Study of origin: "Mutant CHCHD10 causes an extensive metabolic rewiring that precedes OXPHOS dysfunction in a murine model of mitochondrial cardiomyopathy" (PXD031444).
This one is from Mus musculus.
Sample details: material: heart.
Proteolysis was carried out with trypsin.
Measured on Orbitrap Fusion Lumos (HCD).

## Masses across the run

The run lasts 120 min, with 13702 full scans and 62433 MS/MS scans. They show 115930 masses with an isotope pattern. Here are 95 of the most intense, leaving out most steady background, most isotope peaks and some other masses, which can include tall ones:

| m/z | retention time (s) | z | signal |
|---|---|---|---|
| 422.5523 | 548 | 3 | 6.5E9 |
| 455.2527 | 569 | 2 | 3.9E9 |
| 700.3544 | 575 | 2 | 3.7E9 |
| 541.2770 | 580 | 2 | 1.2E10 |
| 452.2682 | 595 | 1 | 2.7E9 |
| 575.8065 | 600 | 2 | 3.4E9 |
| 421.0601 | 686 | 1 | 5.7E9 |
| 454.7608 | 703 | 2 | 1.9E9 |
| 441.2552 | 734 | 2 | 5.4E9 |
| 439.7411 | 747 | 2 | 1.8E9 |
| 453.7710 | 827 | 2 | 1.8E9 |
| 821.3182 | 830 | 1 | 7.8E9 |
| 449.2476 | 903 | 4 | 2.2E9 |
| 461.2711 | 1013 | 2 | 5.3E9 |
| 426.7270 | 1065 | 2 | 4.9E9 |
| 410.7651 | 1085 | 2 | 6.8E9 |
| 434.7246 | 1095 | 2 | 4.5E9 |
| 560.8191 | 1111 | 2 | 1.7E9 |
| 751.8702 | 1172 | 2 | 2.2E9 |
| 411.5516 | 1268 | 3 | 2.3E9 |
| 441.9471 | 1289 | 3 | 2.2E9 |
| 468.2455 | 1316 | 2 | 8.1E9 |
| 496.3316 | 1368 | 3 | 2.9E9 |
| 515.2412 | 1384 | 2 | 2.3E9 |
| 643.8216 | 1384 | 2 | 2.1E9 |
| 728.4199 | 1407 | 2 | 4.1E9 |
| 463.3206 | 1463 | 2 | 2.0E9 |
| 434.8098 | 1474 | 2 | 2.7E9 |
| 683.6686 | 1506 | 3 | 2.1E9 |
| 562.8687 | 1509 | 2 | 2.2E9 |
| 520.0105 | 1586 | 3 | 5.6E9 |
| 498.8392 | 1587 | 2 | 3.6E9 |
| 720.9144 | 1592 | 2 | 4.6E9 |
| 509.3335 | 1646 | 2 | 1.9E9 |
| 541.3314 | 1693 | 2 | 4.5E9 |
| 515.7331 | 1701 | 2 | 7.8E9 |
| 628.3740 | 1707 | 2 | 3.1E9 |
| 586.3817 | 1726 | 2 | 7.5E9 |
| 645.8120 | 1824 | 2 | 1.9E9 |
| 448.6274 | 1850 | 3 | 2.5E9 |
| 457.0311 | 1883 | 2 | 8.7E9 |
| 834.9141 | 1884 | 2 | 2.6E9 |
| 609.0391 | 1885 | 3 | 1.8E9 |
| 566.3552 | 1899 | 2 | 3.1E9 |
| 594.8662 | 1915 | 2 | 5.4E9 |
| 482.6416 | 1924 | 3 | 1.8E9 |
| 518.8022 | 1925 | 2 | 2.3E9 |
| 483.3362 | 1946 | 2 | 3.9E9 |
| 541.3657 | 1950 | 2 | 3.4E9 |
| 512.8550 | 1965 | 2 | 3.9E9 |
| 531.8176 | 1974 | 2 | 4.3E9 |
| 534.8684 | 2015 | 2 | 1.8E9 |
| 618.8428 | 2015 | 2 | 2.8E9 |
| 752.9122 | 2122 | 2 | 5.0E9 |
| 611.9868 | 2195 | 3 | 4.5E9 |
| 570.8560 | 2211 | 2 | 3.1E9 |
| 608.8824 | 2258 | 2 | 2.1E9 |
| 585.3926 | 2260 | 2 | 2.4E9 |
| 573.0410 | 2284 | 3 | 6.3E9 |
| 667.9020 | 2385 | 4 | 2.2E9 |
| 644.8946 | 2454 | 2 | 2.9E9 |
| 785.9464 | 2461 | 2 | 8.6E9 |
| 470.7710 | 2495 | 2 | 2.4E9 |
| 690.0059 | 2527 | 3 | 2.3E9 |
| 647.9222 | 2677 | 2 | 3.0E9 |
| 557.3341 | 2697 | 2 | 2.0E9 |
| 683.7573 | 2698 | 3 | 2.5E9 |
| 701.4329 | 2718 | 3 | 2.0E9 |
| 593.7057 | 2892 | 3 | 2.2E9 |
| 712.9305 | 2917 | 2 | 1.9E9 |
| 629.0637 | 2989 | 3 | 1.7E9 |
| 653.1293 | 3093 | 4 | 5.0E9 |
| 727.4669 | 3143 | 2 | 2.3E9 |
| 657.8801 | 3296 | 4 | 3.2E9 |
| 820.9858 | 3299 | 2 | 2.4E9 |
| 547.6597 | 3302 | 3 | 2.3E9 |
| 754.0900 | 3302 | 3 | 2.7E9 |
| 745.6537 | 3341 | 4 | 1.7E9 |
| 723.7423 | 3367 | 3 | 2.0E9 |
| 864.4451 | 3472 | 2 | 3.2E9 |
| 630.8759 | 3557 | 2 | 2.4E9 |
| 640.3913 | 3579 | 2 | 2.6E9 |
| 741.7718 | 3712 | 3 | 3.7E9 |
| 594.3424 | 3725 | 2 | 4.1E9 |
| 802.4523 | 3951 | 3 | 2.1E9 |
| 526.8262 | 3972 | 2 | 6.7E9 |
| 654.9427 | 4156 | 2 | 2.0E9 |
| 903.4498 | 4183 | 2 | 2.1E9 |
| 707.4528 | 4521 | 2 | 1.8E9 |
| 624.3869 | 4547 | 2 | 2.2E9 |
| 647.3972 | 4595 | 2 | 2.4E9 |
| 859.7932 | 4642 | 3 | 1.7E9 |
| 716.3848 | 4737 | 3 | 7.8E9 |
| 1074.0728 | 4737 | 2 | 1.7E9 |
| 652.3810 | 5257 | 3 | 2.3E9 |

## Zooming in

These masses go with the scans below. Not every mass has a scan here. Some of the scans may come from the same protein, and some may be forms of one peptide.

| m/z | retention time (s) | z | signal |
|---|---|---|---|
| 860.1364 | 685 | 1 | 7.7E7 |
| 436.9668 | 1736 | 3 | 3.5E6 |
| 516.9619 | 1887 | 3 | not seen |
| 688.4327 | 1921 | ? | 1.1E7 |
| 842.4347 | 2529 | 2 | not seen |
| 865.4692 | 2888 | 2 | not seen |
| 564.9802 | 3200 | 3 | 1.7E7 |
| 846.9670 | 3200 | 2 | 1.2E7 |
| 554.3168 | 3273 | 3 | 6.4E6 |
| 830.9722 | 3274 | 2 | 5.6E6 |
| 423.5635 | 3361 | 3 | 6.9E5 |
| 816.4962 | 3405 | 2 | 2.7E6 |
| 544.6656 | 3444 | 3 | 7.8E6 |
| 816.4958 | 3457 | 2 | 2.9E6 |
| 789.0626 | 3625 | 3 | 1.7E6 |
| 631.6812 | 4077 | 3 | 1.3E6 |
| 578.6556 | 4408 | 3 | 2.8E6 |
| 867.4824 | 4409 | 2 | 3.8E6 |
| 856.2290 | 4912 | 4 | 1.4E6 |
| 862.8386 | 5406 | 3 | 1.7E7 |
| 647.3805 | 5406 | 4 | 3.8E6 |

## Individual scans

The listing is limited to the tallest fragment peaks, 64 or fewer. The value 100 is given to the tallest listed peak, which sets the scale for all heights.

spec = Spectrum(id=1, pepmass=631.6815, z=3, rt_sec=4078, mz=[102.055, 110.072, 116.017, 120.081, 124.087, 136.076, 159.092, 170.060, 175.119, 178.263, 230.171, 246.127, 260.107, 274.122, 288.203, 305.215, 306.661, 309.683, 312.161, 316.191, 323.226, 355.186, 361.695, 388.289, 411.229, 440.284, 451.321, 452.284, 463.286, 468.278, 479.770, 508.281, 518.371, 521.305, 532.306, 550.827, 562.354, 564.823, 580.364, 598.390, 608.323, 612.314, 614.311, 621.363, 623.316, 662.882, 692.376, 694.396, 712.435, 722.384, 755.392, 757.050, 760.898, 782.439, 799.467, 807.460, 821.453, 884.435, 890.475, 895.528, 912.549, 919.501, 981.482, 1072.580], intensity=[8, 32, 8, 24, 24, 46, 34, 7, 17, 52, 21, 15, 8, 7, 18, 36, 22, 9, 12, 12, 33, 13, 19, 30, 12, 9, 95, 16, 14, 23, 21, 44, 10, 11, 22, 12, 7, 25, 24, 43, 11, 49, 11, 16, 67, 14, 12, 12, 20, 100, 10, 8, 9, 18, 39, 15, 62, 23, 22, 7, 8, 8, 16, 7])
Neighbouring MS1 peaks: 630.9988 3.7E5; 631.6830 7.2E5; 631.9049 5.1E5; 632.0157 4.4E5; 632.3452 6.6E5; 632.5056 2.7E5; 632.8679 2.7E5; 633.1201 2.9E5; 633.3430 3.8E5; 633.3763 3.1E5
Fragment assignments: imm(F) at 120.081, cleaved tag at 305.215, y1 at 451.321, b2 at 463.286, y2 at 598.390, b3 at 623.316, y3 at 712.435, b4 at 722.384, y4-NH3 at 782.439, y4 at 799.467, b5 at 821.453, y5-NH3 at 895.528, y5 at 912.549, b6 at 981.482, y6 at 1072.580
Candidate: [TMTpro]-SAC[Carbamidomethyl]VVC[Carbamidomethyl]LSNFK[TMTpro] [almost certain]

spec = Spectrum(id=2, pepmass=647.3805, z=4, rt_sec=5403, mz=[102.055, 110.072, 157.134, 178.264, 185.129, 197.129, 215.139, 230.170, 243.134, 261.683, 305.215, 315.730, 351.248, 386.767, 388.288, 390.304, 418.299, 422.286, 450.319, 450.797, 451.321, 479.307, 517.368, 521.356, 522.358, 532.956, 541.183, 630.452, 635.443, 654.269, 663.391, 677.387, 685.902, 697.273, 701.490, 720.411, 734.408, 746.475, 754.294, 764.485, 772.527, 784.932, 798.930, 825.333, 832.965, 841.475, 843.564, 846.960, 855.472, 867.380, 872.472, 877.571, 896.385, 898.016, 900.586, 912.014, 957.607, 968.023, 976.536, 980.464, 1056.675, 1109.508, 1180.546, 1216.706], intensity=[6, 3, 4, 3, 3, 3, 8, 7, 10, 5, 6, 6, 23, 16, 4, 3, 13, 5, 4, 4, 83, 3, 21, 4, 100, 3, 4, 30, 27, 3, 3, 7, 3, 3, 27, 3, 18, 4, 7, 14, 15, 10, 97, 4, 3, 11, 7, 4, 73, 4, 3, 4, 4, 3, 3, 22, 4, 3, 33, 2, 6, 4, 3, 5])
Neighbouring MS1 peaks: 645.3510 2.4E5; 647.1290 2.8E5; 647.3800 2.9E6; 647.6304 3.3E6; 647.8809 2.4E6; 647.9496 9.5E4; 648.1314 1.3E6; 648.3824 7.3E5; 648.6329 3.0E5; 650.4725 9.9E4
Fragment assignments: imm(E) at 102.055, imm(H) at 110.072, int. LA-CO at 157.134, int. LA at 185.129, int. EL-CO at 215.139, int. EL at 243.134, y2++ at 261.683, cleaved tag at 305.215, a1 at 390.304, b1 at 418.299, y1 at 451.321, b2 at 517.368, y2 at 522.358, int. C[Carbamidomethyl]HNE at 541.183, b3 at 630.452, y3 at 635.443, b11++ at 677.387, y9++ at 685.902, b4 at 701.490, b12++ at 734.408, y4-H2O at 746.475, y4 at 764.485, b5 at 772.527, b13++ at 798.930, b6 at 843.564, b14-NH3++ at 846.960, b14++ at 855.472, y13++ at 872.472, y5 at 877.571, b7 at 900.586, b15++ at 912.014, b8 at 957.607, b16-NH3++ at 968.023, b16++ at 976.536, b9 at 1056.675, b10 at 1216.706
Candidate: [TMTpro]-IVLAAAGGVC[Carbamidomethyl]HNELLELAK[TMTpro] [almost certain]

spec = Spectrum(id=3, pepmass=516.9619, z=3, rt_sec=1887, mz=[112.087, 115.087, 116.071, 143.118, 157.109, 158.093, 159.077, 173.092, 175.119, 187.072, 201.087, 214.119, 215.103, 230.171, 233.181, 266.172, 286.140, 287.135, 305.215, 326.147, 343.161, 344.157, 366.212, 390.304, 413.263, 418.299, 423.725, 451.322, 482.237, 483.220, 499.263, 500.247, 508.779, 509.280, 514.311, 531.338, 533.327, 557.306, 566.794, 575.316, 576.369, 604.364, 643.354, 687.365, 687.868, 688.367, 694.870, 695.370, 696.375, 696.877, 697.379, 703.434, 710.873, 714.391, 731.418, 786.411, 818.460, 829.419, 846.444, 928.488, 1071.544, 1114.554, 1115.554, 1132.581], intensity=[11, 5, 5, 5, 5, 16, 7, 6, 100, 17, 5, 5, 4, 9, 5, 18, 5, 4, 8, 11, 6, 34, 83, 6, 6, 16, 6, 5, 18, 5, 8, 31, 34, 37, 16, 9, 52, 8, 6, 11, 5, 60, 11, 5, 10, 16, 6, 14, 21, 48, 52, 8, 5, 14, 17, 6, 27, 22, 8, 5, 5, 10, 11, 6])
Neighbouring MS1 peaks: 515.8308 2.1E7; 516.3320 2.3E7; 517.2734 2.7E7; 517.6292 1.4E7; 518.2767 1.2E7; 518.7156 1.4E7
Fragment assignments: imm(R-NH3) at 112.087, y1-H2O at 157.109, y1-NH3 at 158.093, int. DA-CO at 159.077, int. AE-CO at 173.092, y1 at 175.119, int. DA at 187.072, int. AE at 201.087, int. VD at 215.103, y4++ at 266.172, int. DAV at 286.140, cleaved tag at 305.215, y6++ at 366.212, a1 at 390.304, y3-NH3 at 413.263, b1 at 418.299, y7++ at 423.725, y9++ at 508.779, y9++ iso1 at 509.280, y4-NH3 at 514.311, y4 at 531.338, b2 at 533.327, a3 at 576.369, b3 at 604.364, y5-NH3 at 643.354, b4 at 703.434, y6-NH3 at 714.391, y6 at 731.418, b5 at 818.460, y7-NH3 at 829.419, y7 at 846.444, y8-NH3 at 928.488, y10-NH3 at 1114.554, y10-NH3 iso1 at 1115.554
Candidate: [TMTpro]-IDAVDAETVRR [almost certain]

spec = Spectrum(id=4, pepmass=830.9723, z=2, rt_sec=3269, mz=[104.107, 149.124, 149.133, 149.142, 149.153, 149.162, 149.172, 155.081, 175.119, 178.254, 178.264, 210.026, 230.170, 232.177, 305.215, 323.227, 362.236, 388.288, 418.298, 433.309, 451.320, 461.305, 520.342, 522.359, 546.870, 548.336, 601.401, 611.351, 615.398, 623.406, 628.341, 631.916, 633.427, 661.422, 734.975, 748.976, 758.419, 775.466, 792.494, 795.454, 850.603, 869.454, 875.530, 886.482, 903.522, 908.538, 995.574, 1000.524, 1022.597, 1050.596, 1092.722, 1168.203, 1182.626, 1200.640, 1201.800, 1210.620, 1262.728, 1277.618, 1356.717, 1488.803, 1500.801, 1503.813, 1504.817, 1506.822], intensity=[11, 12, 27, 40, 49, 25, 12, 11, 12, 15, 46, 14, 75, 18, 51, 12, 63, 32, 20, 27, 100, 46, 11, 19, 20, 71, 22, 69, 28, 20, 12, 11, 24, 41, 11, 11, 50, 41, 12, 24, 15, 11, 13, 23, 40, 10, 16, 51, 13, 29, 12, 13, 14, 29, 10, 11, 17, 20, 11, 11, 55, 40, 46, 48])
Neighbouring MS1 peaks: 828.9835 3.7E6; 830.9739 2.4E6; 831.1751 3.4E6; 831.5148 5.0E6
Fragment assignments: cleaved tag at 305.215, b1 at 362.236, a2 at 433.309, y1 at 451.320, b2 at 461.305, a3 at 520.342, b3 at 548.336, y2 at 611.351, a4 at 633.427, b4 at 661.422, y3 at 758.419, b5 at 775.466, y4-NH3 at 869.454, a6 at 875.530, y4 at 886.482, b6 at 903.522, y5 at 1000.524, a7 at 1022.597, b7 at 1050.596, y7-H2O at 1182.626, y7 at 1200.640, b8 at 1210.620
Candidate: [TMTpro]-GVSINQFC[Carbamidomethyl]K[TMTpro] [almost certain]
Further peaks fit a co-eluting peptide: [TMTpro]-IK[TMTpro]IEHPGLSIGDTAK[TMTpro], charge 3, m/z 831.18; its peaks: y2 at 522.359, y3 at 623.406, y5 at 795.454, b2 at 850.603, y6 at 908.538, y7 at 995.574, b4 at 1092.722, y10 at 1262.728

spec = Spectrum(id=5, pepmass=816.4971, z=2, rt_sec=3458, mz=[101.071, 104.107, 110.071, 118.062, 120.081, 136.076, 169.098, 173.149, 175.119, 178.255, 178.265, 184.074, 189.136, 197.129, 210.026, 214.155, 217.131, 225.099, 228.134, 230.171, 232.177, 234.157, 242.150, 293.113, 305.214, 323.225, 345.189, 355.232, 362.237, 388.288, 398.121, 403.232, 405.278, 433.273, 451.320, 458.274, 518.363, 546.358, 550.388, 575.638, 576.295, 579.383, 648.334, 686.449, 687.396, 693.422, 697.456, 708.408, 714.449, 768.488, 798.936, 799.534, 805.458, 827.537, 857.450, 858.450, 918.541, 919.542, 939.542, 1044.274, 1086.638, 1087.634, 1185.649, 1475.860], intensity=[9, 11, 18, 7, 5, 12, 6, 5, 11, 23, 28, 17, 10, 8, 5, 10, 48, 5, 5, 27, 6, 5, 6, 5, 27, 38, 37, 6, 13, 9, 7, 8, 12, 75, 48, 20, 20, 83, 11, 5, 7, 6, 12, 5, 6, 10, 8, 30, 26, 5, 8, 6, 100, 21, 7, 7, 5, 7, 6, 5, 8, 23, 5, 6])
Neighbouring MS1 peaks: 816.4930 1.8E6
Fragment assignments: int. PA at 169.098, cleaved tag at 305.214, b1 at 362.237, a2 at 405.278, b2 at 433.273, y1 at 451.320, a3 at 518.363, b3 at 546.358, a5 at 686.449, y3 at 708.408, b5 at 714.449, a6 at 799.534, y4 at 805.458, b6 at 827.537, y5 at 918.541, y7 at 1086.638
Candidate: [TMTpro]-GAIPALPPC[Carbamidomethyl]K[TMTpro] [almost certain]

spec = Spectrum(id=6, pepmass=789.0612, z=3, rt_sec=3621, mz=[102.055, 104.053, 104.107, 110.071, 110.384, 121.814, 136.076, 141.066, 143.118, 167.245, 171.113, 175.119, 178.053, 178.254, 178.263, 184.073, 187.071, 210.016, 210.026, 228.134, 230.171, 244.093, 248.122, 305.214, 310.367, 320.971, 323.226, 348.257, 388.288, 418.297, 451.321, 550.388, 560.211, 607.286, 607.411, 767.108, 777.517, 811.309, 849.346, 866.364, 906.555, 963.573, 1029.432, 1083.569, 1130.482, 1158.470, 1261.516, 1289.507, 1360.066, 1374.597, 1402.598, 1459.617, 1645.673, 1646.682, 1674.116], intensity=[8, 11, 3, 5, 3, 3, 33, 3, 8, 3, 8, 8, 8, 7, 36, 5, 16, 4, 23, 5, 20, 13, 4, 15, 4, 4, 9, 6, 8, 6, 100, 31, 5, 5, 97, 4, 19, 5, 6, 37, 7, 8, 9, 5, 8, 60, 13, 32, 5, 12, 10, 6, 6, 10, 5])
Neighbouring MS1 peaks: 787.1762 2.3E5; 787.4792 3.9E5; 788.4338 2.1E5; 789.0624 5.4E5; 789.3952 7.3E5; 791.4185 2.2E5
Fragment assignments: imm(E) at 102.055, imm(M) at 104.053, imm(Y) at 136.076, int. LG-CO at 143.118, int. LG at 171.113, int. GE at 187.071, int. GLG at 228.134, int. GEG at 244.093, cleaved tag at 305.214, y1 at 451.321, y2 at 550.388, b5 at 607.286, y3 at 607.411, y5 at 777.517, b8-NH3 at 849.346, b8 at 866.364, y6 at 906.555, y7 at 963.573, b9 at 1029.432, a10 at 1130.482, b10 at 1158.470, a11 at 1261.516, b11 at 1289.507, a12 at 1374.597, b12 at 1402.598, b13 at 1459.617, b15 at 1645.673, b15 iso1 at 1646.682
Candidate: RTGYESGDYEMLGEGLGVK[TMTpro] [almost certain]

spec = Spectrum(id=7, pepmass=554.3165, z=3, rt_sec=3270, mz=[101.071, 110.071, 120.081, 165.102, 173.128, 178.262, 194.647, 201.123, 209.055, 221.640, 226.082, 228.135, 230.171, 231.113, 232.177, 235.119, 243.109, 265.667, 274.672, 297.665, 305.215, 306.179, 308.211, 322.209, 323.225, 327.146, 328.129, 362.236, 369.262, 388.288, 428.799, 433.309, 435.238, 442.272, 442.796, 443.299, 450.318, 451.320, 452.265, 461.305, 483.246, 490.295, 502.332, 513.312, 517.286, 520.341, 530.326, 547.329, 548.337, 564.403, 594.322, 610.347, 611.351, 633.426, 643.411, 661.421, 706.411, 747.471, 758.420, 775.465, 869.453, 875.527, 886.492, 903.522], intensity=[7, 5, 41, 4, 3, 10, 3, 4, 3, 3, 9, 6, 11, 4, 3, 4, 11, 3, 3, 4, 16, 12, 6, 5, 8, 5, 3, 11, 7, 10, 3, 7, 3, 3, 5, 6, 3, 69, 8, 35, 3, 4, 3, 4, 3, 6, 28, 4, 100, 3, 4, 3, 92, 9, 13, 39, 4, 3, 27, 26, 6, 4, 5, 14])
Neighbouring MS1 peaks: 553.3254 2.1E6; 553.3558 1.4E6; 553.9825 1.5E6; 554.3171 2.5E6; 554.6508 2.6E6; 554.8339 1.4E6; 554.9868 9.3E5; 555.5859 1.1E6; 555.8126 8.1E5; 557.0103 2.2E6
Same neutral mass as scan 4, at another charge and at about the same time. Recurring here: scan 4's b2, b3, b4, b5, b6, y1, y2 and y3.
Fragment assignments: imm(Q) at 101.071, imm(F) at 120.081, int. SI-CO at 173.128, int. SI at 201.123, int. IN at 228.135, int. NQ at 243.109, y2-NH3++ at 297.665, cleaved tag at 305.215, y2++ at 306.179, b1 at 362.236, a2 at 433.309, b2-H2O at 443.299, y1 at 451.320, b2 at 461.305, a3 at 520.341, b3-H2O at 530.326, b3 at 548.337, y2-NH3 at 594.322, y2 at 611.351, a4 at 633.426, b4-H2O at 643.411, b4 at 661.421, a5 at 747.471, y3 at 758.420, b5 at 775.465, y4-NH3 at 869.453, a6 at 875.527, b6 at 903.522
Candidate: [TMTpro]-GVSINQFC[Carbamidomethyl]K[TMTpro] [almost certain]

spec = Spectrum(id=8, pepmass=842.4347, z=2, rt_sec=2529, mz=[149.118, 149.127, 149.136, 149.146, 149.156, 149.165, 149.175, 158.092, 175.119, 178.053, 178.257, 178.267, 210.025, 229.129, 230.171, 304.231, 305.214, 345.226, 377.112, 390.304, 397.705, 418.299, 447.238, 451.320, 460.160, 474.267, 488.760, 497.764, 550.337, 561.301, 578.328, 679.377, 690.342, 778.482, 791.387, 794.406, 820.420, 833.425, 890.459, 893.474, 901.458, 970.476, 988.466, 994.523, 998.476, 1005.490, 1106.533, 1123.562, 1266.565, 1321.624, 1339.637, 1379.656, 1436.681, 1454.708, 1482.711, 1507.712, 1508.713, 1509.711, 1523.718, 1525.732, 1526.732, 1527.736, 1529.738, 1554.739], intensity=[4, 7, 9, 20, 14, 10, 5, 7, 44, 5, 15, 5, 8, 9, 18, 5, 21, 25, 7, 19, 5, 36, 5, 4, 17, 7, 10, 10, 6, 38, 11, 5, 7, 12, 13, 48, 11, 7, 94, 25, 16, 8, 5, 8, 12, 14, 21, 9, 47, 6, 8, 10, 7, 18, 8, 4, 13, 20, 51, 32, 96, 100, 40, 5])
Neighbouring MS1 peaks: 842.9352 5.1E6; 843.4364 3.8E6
Fragment assignments: y1-NH3 at 158.092, y1 at 175.119, y2-NH3 at 229.129, cleaved tag at 305.214, y3 at 345.226, int. C[Carbamidomethyl]TD at 377.112, a1 at 390.304, b1 at 418.299, y4 at 474.267, a2 at 550.337, y5 at 561.301, b2 at 578.328, b3 at 679.377, y6 at 690.342, y7 at 791.387, b4 at 794.406, p-H2O++ at 833.425, y8 at 890.459, b5 at 893.474, y9-NH3 at 988.466, b6 at 994.523, y9 at 1005.490, y10 at 1106.533, b7 at 1123.562, y11 at 1266.565, b9-H2O at 1321.624, b9 at 1339.637
Candidate: [TMTpro]-LC[Carbamidomethyl]TDVTESEVAR [almost certain]

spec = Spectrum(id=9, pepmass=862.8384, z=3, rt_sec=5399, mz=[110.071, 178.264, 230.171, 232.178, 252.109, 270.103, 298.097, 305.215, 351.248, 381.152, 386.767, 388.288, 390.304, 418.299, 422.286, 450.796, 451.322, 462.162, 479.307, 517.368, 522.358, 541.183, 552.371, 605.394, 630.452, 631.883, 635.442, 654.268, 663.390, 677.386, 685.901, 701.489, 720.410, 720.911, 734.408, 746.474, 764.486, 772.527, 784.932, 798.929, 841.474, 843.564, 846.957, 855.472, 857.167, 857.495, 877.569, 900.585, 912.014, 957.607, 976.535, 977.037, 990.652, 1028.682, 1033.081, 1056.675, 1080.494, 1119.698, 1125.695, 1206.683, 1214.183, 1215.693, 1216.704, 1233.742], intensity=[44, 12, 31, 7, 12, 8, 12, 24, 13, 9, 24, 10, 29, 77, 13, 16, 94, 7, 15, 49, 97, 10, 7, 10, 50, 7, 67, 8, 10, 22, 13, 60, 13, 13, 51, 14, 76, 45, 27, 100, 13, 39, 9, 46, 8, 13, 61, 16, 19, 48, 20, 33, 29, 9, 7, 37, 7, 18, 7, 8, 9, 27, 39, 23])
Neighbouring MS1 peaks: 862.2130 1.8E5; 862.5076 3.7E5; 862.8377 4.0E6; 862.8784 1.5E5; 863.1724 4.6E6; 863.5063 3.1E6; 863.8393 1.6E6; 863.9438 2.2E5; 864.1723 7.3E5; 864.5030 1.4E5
Same neutral mass as scan 2, at another charge and at about the same time. Recurring here: scan 2's b15++, b16++, y1, y2, y3, y4, y5 and y9++.
Fragment assignments: imm(H) at 110.071, int. HN at 252.109, int. C[Carbamidomethyl]H-CO at 270.103, int. C[Carbamidomethyl]H at 298.097, cleaved tag at 305.215, int. HNE at 381.152, a1 at 390.304, b1 at 418.299, y1 at 451.322, b2 at 517.368, y2 at 522.358, int. C[Carbamidomethyl]HNE at 541.183, b3 at 630.452, y3 at 635.442, b11++ at 677.386, y9++ at 685.901, b4 at 701.489, b12++ at 734.408, y4-H2O at 746.474, y4 at 764.486, b5 at 772.527, b13++ at 798.929, b6 at 843.564, b14-NH3++ at 846.957, b14++ at 855.472, p-NH3+++ at 857.167, p-NH3+++ iso1 at 857.495, y5 at 877.569, b7 at 900.585, b15++ at 912.014, b8 at 957.607, b16++ at 976.535, b16++ iso1 at 977.037, y6 at 990.652, a9 at 1028.682, b17++ at 1033.081, b9 at 1056.675, y7 at 1119.698, b10 at 1216.704, y8 at 1233.742
Candidate: [TMTpro]-IVLAAAGGVC[Carbamidomethyl]HNELLELAK[TMTpro] [almost certain]

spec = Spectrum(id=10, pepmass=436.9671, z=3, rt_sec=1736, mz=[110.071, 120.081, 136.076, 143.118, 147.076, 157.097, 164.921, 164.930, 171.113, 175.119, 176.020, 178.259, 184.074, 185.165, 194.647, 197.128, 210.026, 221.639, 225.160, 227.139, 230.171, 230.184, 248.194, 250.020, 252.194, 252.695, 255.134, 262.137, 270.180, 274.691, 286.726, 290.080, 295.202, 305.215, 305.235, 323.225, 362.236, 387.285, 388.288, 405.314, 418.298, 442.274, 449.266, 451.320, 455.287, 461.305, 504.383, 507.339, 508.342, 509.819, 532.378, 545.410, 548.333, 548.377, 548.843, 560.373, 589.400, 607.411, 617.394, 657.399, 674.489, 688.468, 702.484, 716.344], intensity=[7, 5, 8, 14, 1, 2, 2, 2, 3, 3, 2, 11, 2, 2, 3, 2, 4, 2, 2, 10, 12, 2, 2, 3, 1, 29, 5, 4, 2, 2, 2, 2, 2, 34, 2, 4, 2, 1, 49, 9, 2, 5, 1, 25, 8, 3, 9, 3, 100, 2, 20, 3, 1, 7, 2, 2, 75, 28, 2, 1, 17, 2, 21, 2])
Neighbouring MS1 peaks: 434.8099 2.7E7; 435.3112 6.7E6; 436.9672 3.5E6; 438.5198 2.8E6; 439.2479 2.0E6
Fragment assignments: int. GI-CO at 143.118, int. VG at 157.097, int. GI at 171.113, int. VGI at 270.180, b3++ at 295.202, cleaved tag at 305.215, a1 at 405.314, y1 at 451.320, a2 at 504.383, y2 at 508.342, b2 at 532.378, b3 at 589.400, y3 at 607.411, a4 at 674.489, b4 at 702.484
Candidate: K[TMTpro]VGIVGK[TMTpro] [more likely than not]

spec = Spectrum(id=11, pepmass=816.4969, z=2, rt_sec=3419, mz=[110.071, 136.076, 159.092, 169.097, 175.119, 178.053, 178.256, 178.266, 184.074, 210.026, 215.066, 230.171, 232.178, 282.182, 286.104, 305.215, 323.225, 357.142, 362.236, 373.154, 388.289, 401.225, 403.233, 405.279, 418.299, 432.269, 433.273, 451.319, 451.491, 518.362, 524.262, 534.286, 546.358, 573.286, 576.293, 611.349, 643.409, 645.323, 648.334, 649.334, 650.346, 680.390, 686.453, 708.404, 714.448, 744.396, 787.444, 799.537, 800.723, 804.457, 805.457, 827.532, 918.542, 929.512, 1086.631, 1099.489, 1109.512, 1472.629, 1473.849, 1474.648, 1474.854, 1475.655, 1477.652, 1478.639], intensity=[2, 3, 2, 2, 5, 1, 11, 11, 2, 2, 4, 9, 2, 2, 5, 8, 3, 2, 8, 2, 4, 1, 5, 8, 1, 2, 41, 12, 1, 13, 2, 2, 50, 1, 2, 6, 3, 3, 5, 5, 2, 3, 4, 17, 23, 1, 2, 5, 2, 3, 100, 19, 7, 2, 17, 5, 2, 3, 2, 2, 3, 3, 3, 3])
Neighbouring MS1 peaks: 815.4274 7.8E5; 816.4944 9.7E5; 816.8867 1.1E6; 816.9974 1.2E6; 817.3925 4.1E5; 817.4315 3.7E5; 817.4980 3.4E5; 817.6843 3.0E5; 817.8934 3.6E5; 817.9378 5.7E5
The same precursor as scan 5. The peaks in common include that scan's b3, b5, b6, y1, y3, y4, y5 and y7.
Fragment assignments: int. PA at 169.097, int. AIP at 282.182, cleaved tag at 305.215, b1 at 362.236, a2 at 405.279, b2 at 433.273, y1 at 451.319, a3 at 518.362, b3 at 546.358, y2 at 611.349, b4 at 643.409, a5 at 686.453, y3 at 708.404, b5 at 714.448, y4-H2O at 787.444, a6 at 799.537, y4 at 805.457, b6 at 827.532, y5 at 918.542, y7 at 1086.631
Candidate: [TMTpro]-GAIPALPPC[Carbamidomethyl]K[TMTpro] [almost certain]

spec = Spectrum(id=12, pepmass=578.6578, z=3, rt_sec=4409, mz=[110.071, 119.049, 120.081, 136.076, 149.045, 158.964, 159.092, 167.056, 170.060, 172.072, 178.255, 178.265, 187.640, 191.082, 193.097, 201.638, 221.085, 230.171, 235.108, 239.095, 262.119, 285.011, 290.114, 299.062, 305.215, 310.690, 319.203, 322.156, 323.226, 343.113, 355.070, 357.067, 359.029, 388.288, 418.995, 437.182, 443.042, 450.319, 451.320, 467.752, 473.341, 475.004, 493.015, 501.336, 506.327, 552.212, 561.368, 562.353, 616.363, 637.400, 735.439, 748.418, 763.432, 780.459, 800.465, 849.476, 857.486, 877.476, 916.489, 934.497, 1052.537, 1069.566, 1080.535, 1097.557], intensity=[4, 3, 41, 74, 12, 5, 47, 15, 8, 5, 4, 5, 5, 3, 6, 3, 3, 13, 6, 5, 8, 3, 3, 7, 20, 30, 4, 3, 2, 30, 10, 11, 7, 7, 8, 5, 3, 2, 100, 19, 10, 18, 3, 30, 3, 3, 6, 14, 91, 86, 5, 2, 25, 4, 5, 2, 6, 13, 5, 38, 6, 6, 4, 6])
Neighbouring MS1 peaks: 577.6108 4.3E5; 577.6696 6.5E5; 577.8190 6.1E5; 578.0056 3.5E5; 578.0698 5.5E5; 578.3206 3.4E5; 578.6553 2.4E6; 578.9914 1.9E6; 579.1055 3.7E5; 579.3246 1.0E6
Fragment assignments: imm(F) at 120.081, imm(Y) at 136.076, imm(W) at 159.092, int. NG at 172.072, int. FN at 262.119, cleaved tag at 305.215, y2-NH3++ at 310.690, y2++ at 319.203, y1 at 451.320, a2 at 473.341, b2 at 501.336, b3 at 616.363, y2 at 637.400, a4 at 735.439, b4 at 763.432, y3 at 800.465, a5 at 849.476, y4 at 857.486, b5 at 877.476, b6-H2O at 916.489, b6 at 934.497, a7 at 1069.566, b7-NH3 at 1080.535, b7 at 1097.557
Candidate: [TMTpro]-PVDFNGYWK[TMTpro] [almost certain]

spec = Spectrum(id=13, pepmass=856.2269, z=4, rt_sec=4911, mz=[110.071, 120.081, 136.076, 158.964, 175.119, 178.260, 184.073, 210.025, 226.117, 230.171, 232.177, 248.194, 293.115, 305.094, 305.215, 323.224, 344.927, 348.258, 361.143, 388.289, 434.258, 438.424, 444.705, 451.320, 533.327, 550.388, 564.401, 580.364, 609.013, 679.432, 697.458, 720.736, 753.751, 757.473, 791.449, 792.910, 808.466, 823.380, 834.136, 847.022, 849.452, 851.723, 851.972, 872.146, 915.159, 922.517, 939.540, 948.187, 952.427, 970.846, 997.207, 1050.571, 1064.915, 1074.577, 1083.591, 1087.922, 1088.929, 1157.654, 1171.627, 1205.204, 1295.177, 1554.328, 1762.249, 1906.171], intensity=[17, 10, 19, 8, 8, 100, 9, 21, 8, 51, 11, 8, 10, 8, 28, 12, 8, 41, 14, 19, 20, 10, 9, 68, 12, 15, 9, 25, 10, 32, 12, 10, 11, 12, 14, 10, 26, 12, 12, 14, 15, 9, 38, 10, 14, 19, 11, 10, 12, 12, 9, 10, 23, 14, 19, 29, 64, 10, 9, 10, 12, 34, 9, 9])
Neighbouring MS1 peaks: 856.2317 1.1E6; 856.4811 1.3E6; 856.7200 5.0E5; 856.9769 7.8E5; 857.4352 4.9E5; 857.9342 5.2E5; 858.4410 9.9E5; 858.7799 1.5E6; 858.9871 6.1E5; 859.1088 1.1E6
Fragment assignments: cleaved tag at 305.215, b1 at 434.258, y1 at 451.320, y2 at 580.364, y3 at 679.432, b11+++ at 753.751, y11+++ at 757.473, b12+++ at 791.449, b8++ at 792.910, y4 at 808.466, b4 at 823.380, b13+++ at 834.136, b9++ at 849.452, p-H2O++++ at 851.723, p-NH3++++ at 851.972, b14+++ at 872.146, b15+++ at 915.159, y5 at 922.517, b16+++ at 948.187, b5 at 952.427, y6 at 1050.571
Candidate: [TMTpro]-EMEEEAEK[TMTpro]LK[TMTpro]ELQNEVEK[TMTpro] [almost certain]

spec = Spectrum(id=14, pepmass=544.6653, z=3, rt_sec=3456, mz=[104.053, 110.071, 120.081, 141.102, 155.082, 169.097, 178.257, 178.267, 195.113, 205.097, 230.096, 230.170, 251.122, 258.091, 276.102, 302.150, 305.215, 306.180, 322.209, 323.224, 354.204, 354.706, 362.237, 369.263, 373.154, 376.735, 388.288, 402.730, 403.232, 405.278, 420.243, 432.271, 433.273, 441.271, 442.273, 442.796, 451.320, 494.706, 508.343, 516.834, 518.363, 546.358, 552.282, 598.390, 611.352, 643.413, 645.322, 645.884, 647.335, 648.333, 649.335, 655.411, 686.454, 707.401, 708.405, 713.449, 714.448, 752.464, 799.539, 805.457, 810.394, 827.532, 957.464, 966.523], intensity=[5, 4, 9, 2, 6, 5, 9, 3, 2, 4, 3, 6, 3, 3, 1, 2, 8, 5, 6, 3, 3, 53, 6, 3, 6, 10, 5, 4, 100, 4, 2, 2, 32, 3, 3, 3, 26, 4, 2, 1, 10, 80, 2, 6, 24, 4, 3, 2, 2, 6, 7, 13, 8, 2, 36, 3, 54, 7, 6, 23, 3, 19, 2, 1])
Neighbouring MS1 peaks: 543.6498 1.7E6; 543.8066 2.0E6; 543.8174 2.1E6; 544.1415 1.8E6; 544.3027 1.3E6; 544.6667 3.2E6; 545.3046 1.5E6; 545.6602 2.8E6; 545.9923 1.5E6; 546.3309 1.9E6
The same neutral mass as scan 11, at another charge. The peaks in common include scan 11's b3, b4, b5, b6, y1, y2, y3 and y4.
Fragment assignments: int. PA-CO at 141.102, int. PA at 169.097, int. PP at 195.113, int. PC[Carbamidomethyl]-CO at 230.096, int. PC[Carbamidomethyl] at 258.091, cleaved tag at 305.215, y2++ at 306.180, y3++ at 354.706, b1 at 362.237, y4++ at 403.232, a2 at 405.278, b2 at 433.273, y1 at 451.320, a3 at 518.363, b3 at 546.358, y2 at 611.352, b4 at 643.413, a5 at 686.454, y3 at 708.405, b5 at 714.448, a6 at 799.539, y4 at 805.457, b6 at 827.532
Candidate: [TMTpro]-GAIPALPPC[Carbamidomethyl]K[TMTpro] [almost certain]

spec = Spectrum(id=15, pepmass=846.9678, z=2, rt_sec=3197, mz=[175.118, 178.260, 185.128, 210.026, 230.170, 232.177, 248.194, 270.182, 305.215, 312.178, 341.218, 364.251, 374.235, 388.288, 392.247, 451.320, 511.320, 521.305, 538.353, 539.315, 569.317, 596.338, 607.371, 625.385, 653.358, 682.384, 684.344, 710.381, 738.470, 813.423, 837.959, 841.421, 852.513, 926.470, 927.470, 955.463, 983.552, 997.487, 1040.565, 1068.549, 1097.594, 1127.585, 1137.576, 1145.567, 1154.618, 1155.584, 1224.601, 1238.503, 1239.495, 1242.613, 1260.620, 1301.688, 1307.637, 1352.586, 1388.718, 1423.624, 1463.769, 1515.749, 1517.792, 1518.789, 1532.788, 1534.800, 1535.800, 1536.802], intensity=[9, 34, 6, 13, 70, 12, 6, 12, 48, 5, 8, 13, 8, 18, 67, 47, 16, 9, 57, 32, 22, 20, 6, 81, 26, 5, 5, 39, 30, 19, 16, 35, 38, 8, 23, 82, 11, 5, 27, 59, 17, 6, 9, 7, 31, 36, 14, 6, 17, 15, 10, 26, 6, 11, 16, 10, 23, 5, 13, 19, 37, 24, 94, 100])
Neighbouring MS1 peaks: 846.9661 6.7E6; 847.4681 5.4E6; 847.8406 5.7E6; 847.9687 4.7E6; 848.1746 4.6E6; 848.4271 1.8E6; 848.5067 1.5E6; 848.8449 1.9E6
Fragment assignments: cleaved tag at 305.215, a1 at 364.251, b1 at 392.247, y1 at 451.320, a2 at 511.320, b2-H2O at 521.305, y2 at 538.353, b2 at 539.315, b3 at 596.338, y3-H2O at 607.371, y3 at 625.385, b4 at 653.358, a5 at 682.384, b5 at 710.381, y4 at 738.470, a6 at 813.423, p-H2O++ at 837.959, b6 at 841.421, y5 at 852.513, a7 at 927.470, b7 at 955.463, y6 at 983.552, b8 at 1068.549, y8 at 1097.594, a9 at 1127.585, b9-H2O at 1137.576, y9 at 1154.618, b9 at 1155.584, b10-H2O at 1224.601, b10 at 1242.613, y10 at 1301.688
Candidate: [TMTpro]-SFGGGMNLSSK[TMTpro] [almost certain]

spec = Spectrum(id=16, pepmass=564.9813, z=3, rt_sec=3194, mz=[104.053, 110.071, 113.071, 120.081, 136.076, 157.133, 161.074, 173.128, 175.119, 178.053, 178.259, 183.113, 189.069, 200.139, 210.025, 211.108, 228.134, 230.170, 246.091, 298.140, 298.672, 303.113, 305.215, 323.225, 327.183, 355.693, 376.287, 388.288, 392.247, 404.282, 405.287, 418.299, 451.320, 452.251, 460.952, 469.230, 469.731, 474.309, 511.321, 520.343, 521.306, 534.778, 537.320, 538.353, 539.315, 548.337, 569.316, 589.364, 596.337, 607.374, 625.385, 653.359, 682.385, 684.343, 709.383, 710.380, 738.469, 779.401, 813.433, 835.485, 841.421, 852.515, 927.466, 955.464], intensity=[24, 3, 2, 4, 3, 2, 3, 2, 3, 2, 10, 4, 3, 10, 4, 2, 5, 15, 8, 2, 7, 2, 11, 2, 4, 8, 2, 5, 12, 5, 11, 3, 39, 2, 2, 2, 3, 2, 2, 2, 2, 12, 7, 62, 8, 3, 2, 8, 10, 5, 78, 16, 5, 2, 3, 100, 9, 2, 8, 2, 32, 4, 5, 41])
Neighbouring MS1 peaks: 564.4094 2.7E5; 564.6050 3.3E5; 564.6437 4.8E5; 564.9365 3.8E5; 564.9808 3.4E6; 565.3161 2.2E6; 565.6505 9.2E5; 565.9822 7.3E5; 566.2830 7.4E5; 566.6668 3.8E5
Same neutral mass as scan 15, at another charge and at about the same time. Shared peaks include that scan's b5, b6, b7, y1, y2, y3, y4 and y5.
Fragment assignments: imm(M) at 104.053, imm(F) at 120.081, int. GM-CO at 161.074, int. GM at 189.069, int. NL-CO at 200.139, int. NL at 228.134, int. MN at 246.091, int. GMN at 303.113, cleaved tag at 305.215, b1 at 392.247, y1 at 451.320, a2 at 511.321, y2-H2O at 520.343, b2-H2O at 521.306, y2 at 538.353, b2 at 539.315, b3 at 596.337, y3-H2O at 607.374, y3 at 625.385, b4 at 653.359, a5 at 682.385, b5 at 710.380, y4 at 738.469, y5-NH3 at 835.485, b6 at 841.421, y5 at 852.515, a7 at 927.466, b7 at 955.464
Candidate: [TMTpro]-SFGGGMNLSSK[TMTpro] [almost certain]

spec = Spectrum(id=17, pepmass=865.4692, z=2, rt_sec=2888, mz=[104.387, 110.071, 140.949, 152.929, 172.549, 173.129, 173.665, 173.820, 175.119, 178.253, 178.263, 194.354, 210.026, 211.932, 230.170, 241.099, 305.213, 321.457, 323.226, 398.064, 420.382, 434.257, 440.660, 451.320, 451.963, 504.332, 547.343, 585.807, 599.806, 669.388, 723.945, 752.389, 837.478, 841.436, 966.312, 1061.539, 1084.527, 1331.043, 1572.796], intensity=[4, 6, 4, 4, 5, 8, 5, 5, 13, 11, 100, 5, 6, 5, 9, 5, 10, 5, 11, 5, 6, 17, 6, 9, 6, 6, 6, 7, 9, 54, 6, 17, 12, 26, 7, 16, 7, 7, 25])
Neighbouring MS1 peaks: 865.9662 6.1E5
Fragment assignments: imm(H) at 110.071, y1 at 175.119, cleaved tag at 305.213, b1 at 434.257, b2 at 547.343, b8++ at 599.806, y5 at 669.388, y7 at 841.436, b7 at 1061.539, y9 at 1084.527
Candidate: [TMTpro]-EIVQDGDHMIIR [almost certain]

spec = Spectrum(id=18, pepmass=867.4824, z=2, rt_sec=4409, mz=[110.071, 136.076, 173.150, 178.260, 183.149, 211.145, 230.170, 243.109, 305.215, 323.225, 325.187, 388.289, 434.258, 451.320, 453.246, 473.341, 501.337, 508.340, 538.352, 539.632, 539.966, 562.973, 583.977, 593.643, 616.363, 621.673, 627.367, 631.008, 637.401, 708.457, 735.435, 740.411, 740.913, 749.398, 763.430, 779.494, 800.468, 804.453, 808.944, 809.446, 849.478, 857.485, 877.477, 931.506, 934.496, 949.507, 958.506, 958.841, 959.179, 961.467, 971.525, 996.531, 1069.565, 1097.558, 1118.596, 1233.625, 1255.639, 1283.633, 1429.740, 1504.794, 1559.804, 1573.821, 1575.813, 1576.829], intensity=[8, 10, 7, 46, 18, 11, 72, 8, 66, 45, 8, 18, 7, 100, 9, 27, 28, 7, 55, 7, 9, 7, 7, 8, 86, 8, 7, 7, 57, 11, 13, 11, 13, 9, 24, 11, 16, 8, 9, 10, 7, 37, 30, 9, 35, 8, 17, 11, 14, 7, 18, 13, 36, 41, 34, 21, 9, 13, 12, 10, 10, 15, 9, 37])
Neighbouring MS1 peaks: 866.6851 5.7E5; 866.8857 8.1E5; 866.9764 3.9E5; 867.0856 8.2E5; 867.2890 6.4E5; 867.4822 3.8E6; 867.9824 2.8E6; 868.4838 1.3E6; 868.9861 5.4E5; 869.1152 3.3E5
Same neutral mass as scan 12, at another charge and at about the same time. Shared peaks include that scan's b4, b5, b6, b7, y1, y2, y3 and y4.
Fragment assignments: imm(Y) at 136.076, cleaved tag at 305.215, y1 at 451.320, a2 at 473.341, b2 at 501.337, b3 at 616.363, y2 at 637.401, a4 at 735.435, b4 at 763.430, y3 at 800.468, a5 at 849.478, y4 at 857.485, b5 at 877.477, b6 at 934.496, y5 at 971.525, a7 at 1069.565, b7 at 1097.558, y6 at 1118.596, y7 at 1233.625, a8 at 1255.639, b8 at 1283.633
Candidate: [TMTpro]-PVDFNGYWK[TMTpro] [almost certain]

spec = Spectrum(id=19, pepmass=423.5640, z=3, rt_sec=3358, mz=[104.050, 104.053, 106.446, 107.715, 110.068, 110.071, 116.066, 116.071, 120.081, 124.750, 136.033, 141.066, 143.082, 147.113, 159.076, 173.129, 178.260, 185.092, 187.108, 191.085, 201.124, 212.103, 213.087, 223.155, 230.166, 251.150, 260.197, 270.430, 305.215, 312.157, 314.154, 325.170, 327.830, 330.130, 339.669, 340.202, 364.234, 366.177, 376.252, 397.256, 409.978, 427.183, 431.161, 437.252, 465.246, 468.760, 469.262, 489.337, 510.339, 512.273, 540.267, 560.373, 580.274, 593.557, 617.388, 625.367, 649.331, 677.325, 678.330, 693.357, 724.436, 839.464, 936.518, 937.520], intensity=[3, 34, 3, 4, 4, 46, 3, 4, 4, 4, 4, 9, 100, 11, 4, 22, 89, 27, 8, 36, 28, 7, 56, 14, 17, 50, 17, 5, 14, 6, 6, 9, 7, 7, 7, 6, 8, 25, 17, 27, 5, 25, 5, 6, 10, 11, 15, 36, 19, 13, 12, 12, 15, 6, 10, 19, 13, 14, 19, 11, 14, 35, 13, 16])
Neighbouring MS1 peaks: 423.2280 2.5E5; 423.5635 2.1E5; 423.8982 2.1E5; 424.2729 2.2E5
Fragment assignments: no assignments
Candidate: no confident match

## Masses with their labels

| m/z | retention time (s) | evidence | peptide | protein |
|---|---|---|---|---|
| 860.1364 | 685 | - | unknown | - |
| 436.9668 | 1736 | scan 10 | K[TMTpro]VGIVGK[TMTpro] (uncertain) | Rpl37a, if the peptide is right |
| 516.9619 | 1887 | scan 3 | [TMTpro]-IDAVDAETVRR | Pmpcb |
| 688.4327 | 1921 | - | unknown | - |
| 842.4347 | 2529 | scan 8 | [TMTpro]-LC[Carbamidomethyl]TDVTESEVAR | Pmpcb |
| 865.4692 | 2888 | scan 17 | [TMTpro]-EIVQDGDHMIIR | Rbp1 |
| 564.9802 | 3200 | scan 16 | [TMTpro]-SFGGGMNLSSK[TMTpro] | Pmpcb |
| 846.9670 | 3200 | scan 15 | [TMTpro]-SFGGGMNLSSK[TMTpro] | Pmpcb |
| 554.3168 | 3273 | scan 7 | [TMTpro]-GVSINQFC[Carbamidomethyl]K[TMTpro] | Mrpl11 |
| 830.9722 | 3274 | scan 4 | [TMTpro]-GVSINQFC[Carbamidomethyl]K[TMTpro] | Mrpl11 |
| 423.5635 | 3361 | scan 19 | unknown | - |
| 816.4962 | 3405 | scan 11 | [TMTpro]-GAIPALPPC[Carbamidomethyl]K[TMTpro] | Pmpcb |
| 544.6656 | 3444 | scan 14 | [TMTpro]-GAIPALPPC[Carbamidomethyl]K[TMTpro] | Pmpcb |
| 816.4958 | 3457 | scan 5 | [TMTpro]-GAIPALPPC[Carbamidomethyl]K[TMTpro] | Pmpcb |
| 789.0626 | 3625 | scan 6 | RTGYESGDYEMLGEGLGVK[TMTpro] | Dctn2 |
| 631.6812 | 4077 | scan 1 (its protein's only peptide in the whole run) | [TMTpro]-SAC[Carbamidomethyl]VVC[Carbamidomethyl]LSNFK[TMTpro] | Mul1 (rests on one peptide) |
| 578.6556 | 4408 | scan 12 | [TMTpro]-PVDFNGYWK[TMTpro] | Rbp1 |
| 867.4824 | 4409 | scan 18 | [TMTpro]-PVDFNGYWK[TMTpro] | Rbp1 |
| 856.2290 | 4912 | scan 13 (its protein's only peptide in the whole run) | [TMTpro]-EMEEEAEK[TMTpro]LK[TMTpro]ELQNEVEK[TMTpro] | Pabpn1 (rests on one peptide) |
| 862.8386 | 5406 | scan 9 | [TMTpro]-IVLAAAGGVC[Carbamidomethyl]HNELLELAK[TMTpro] | Pmpcb |
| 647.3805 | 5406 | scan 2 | [TMTpro]-IVLAAAGGVC[Carbamidomethyl]HNELLELAK[TMTpro] | Pmpcb |

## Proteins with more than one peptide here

- Scans 2, 3, 5, 8, 9, 11, 14, 15 and 16: 5 peptides of Mitochondrial-processing peptidase subunit beta (Pmpcb, Q9CXT8). These scans cover residues 239-257, 269-278, 326-336, 388-399 and 442-452 of its 489 residues.
- Scans 12, 17 and 18: 2 peptides of Retinol-binding protein 1 (Rbp1, Q00915). These scans cover residues 2-10 and 42-53 of its 135 residues.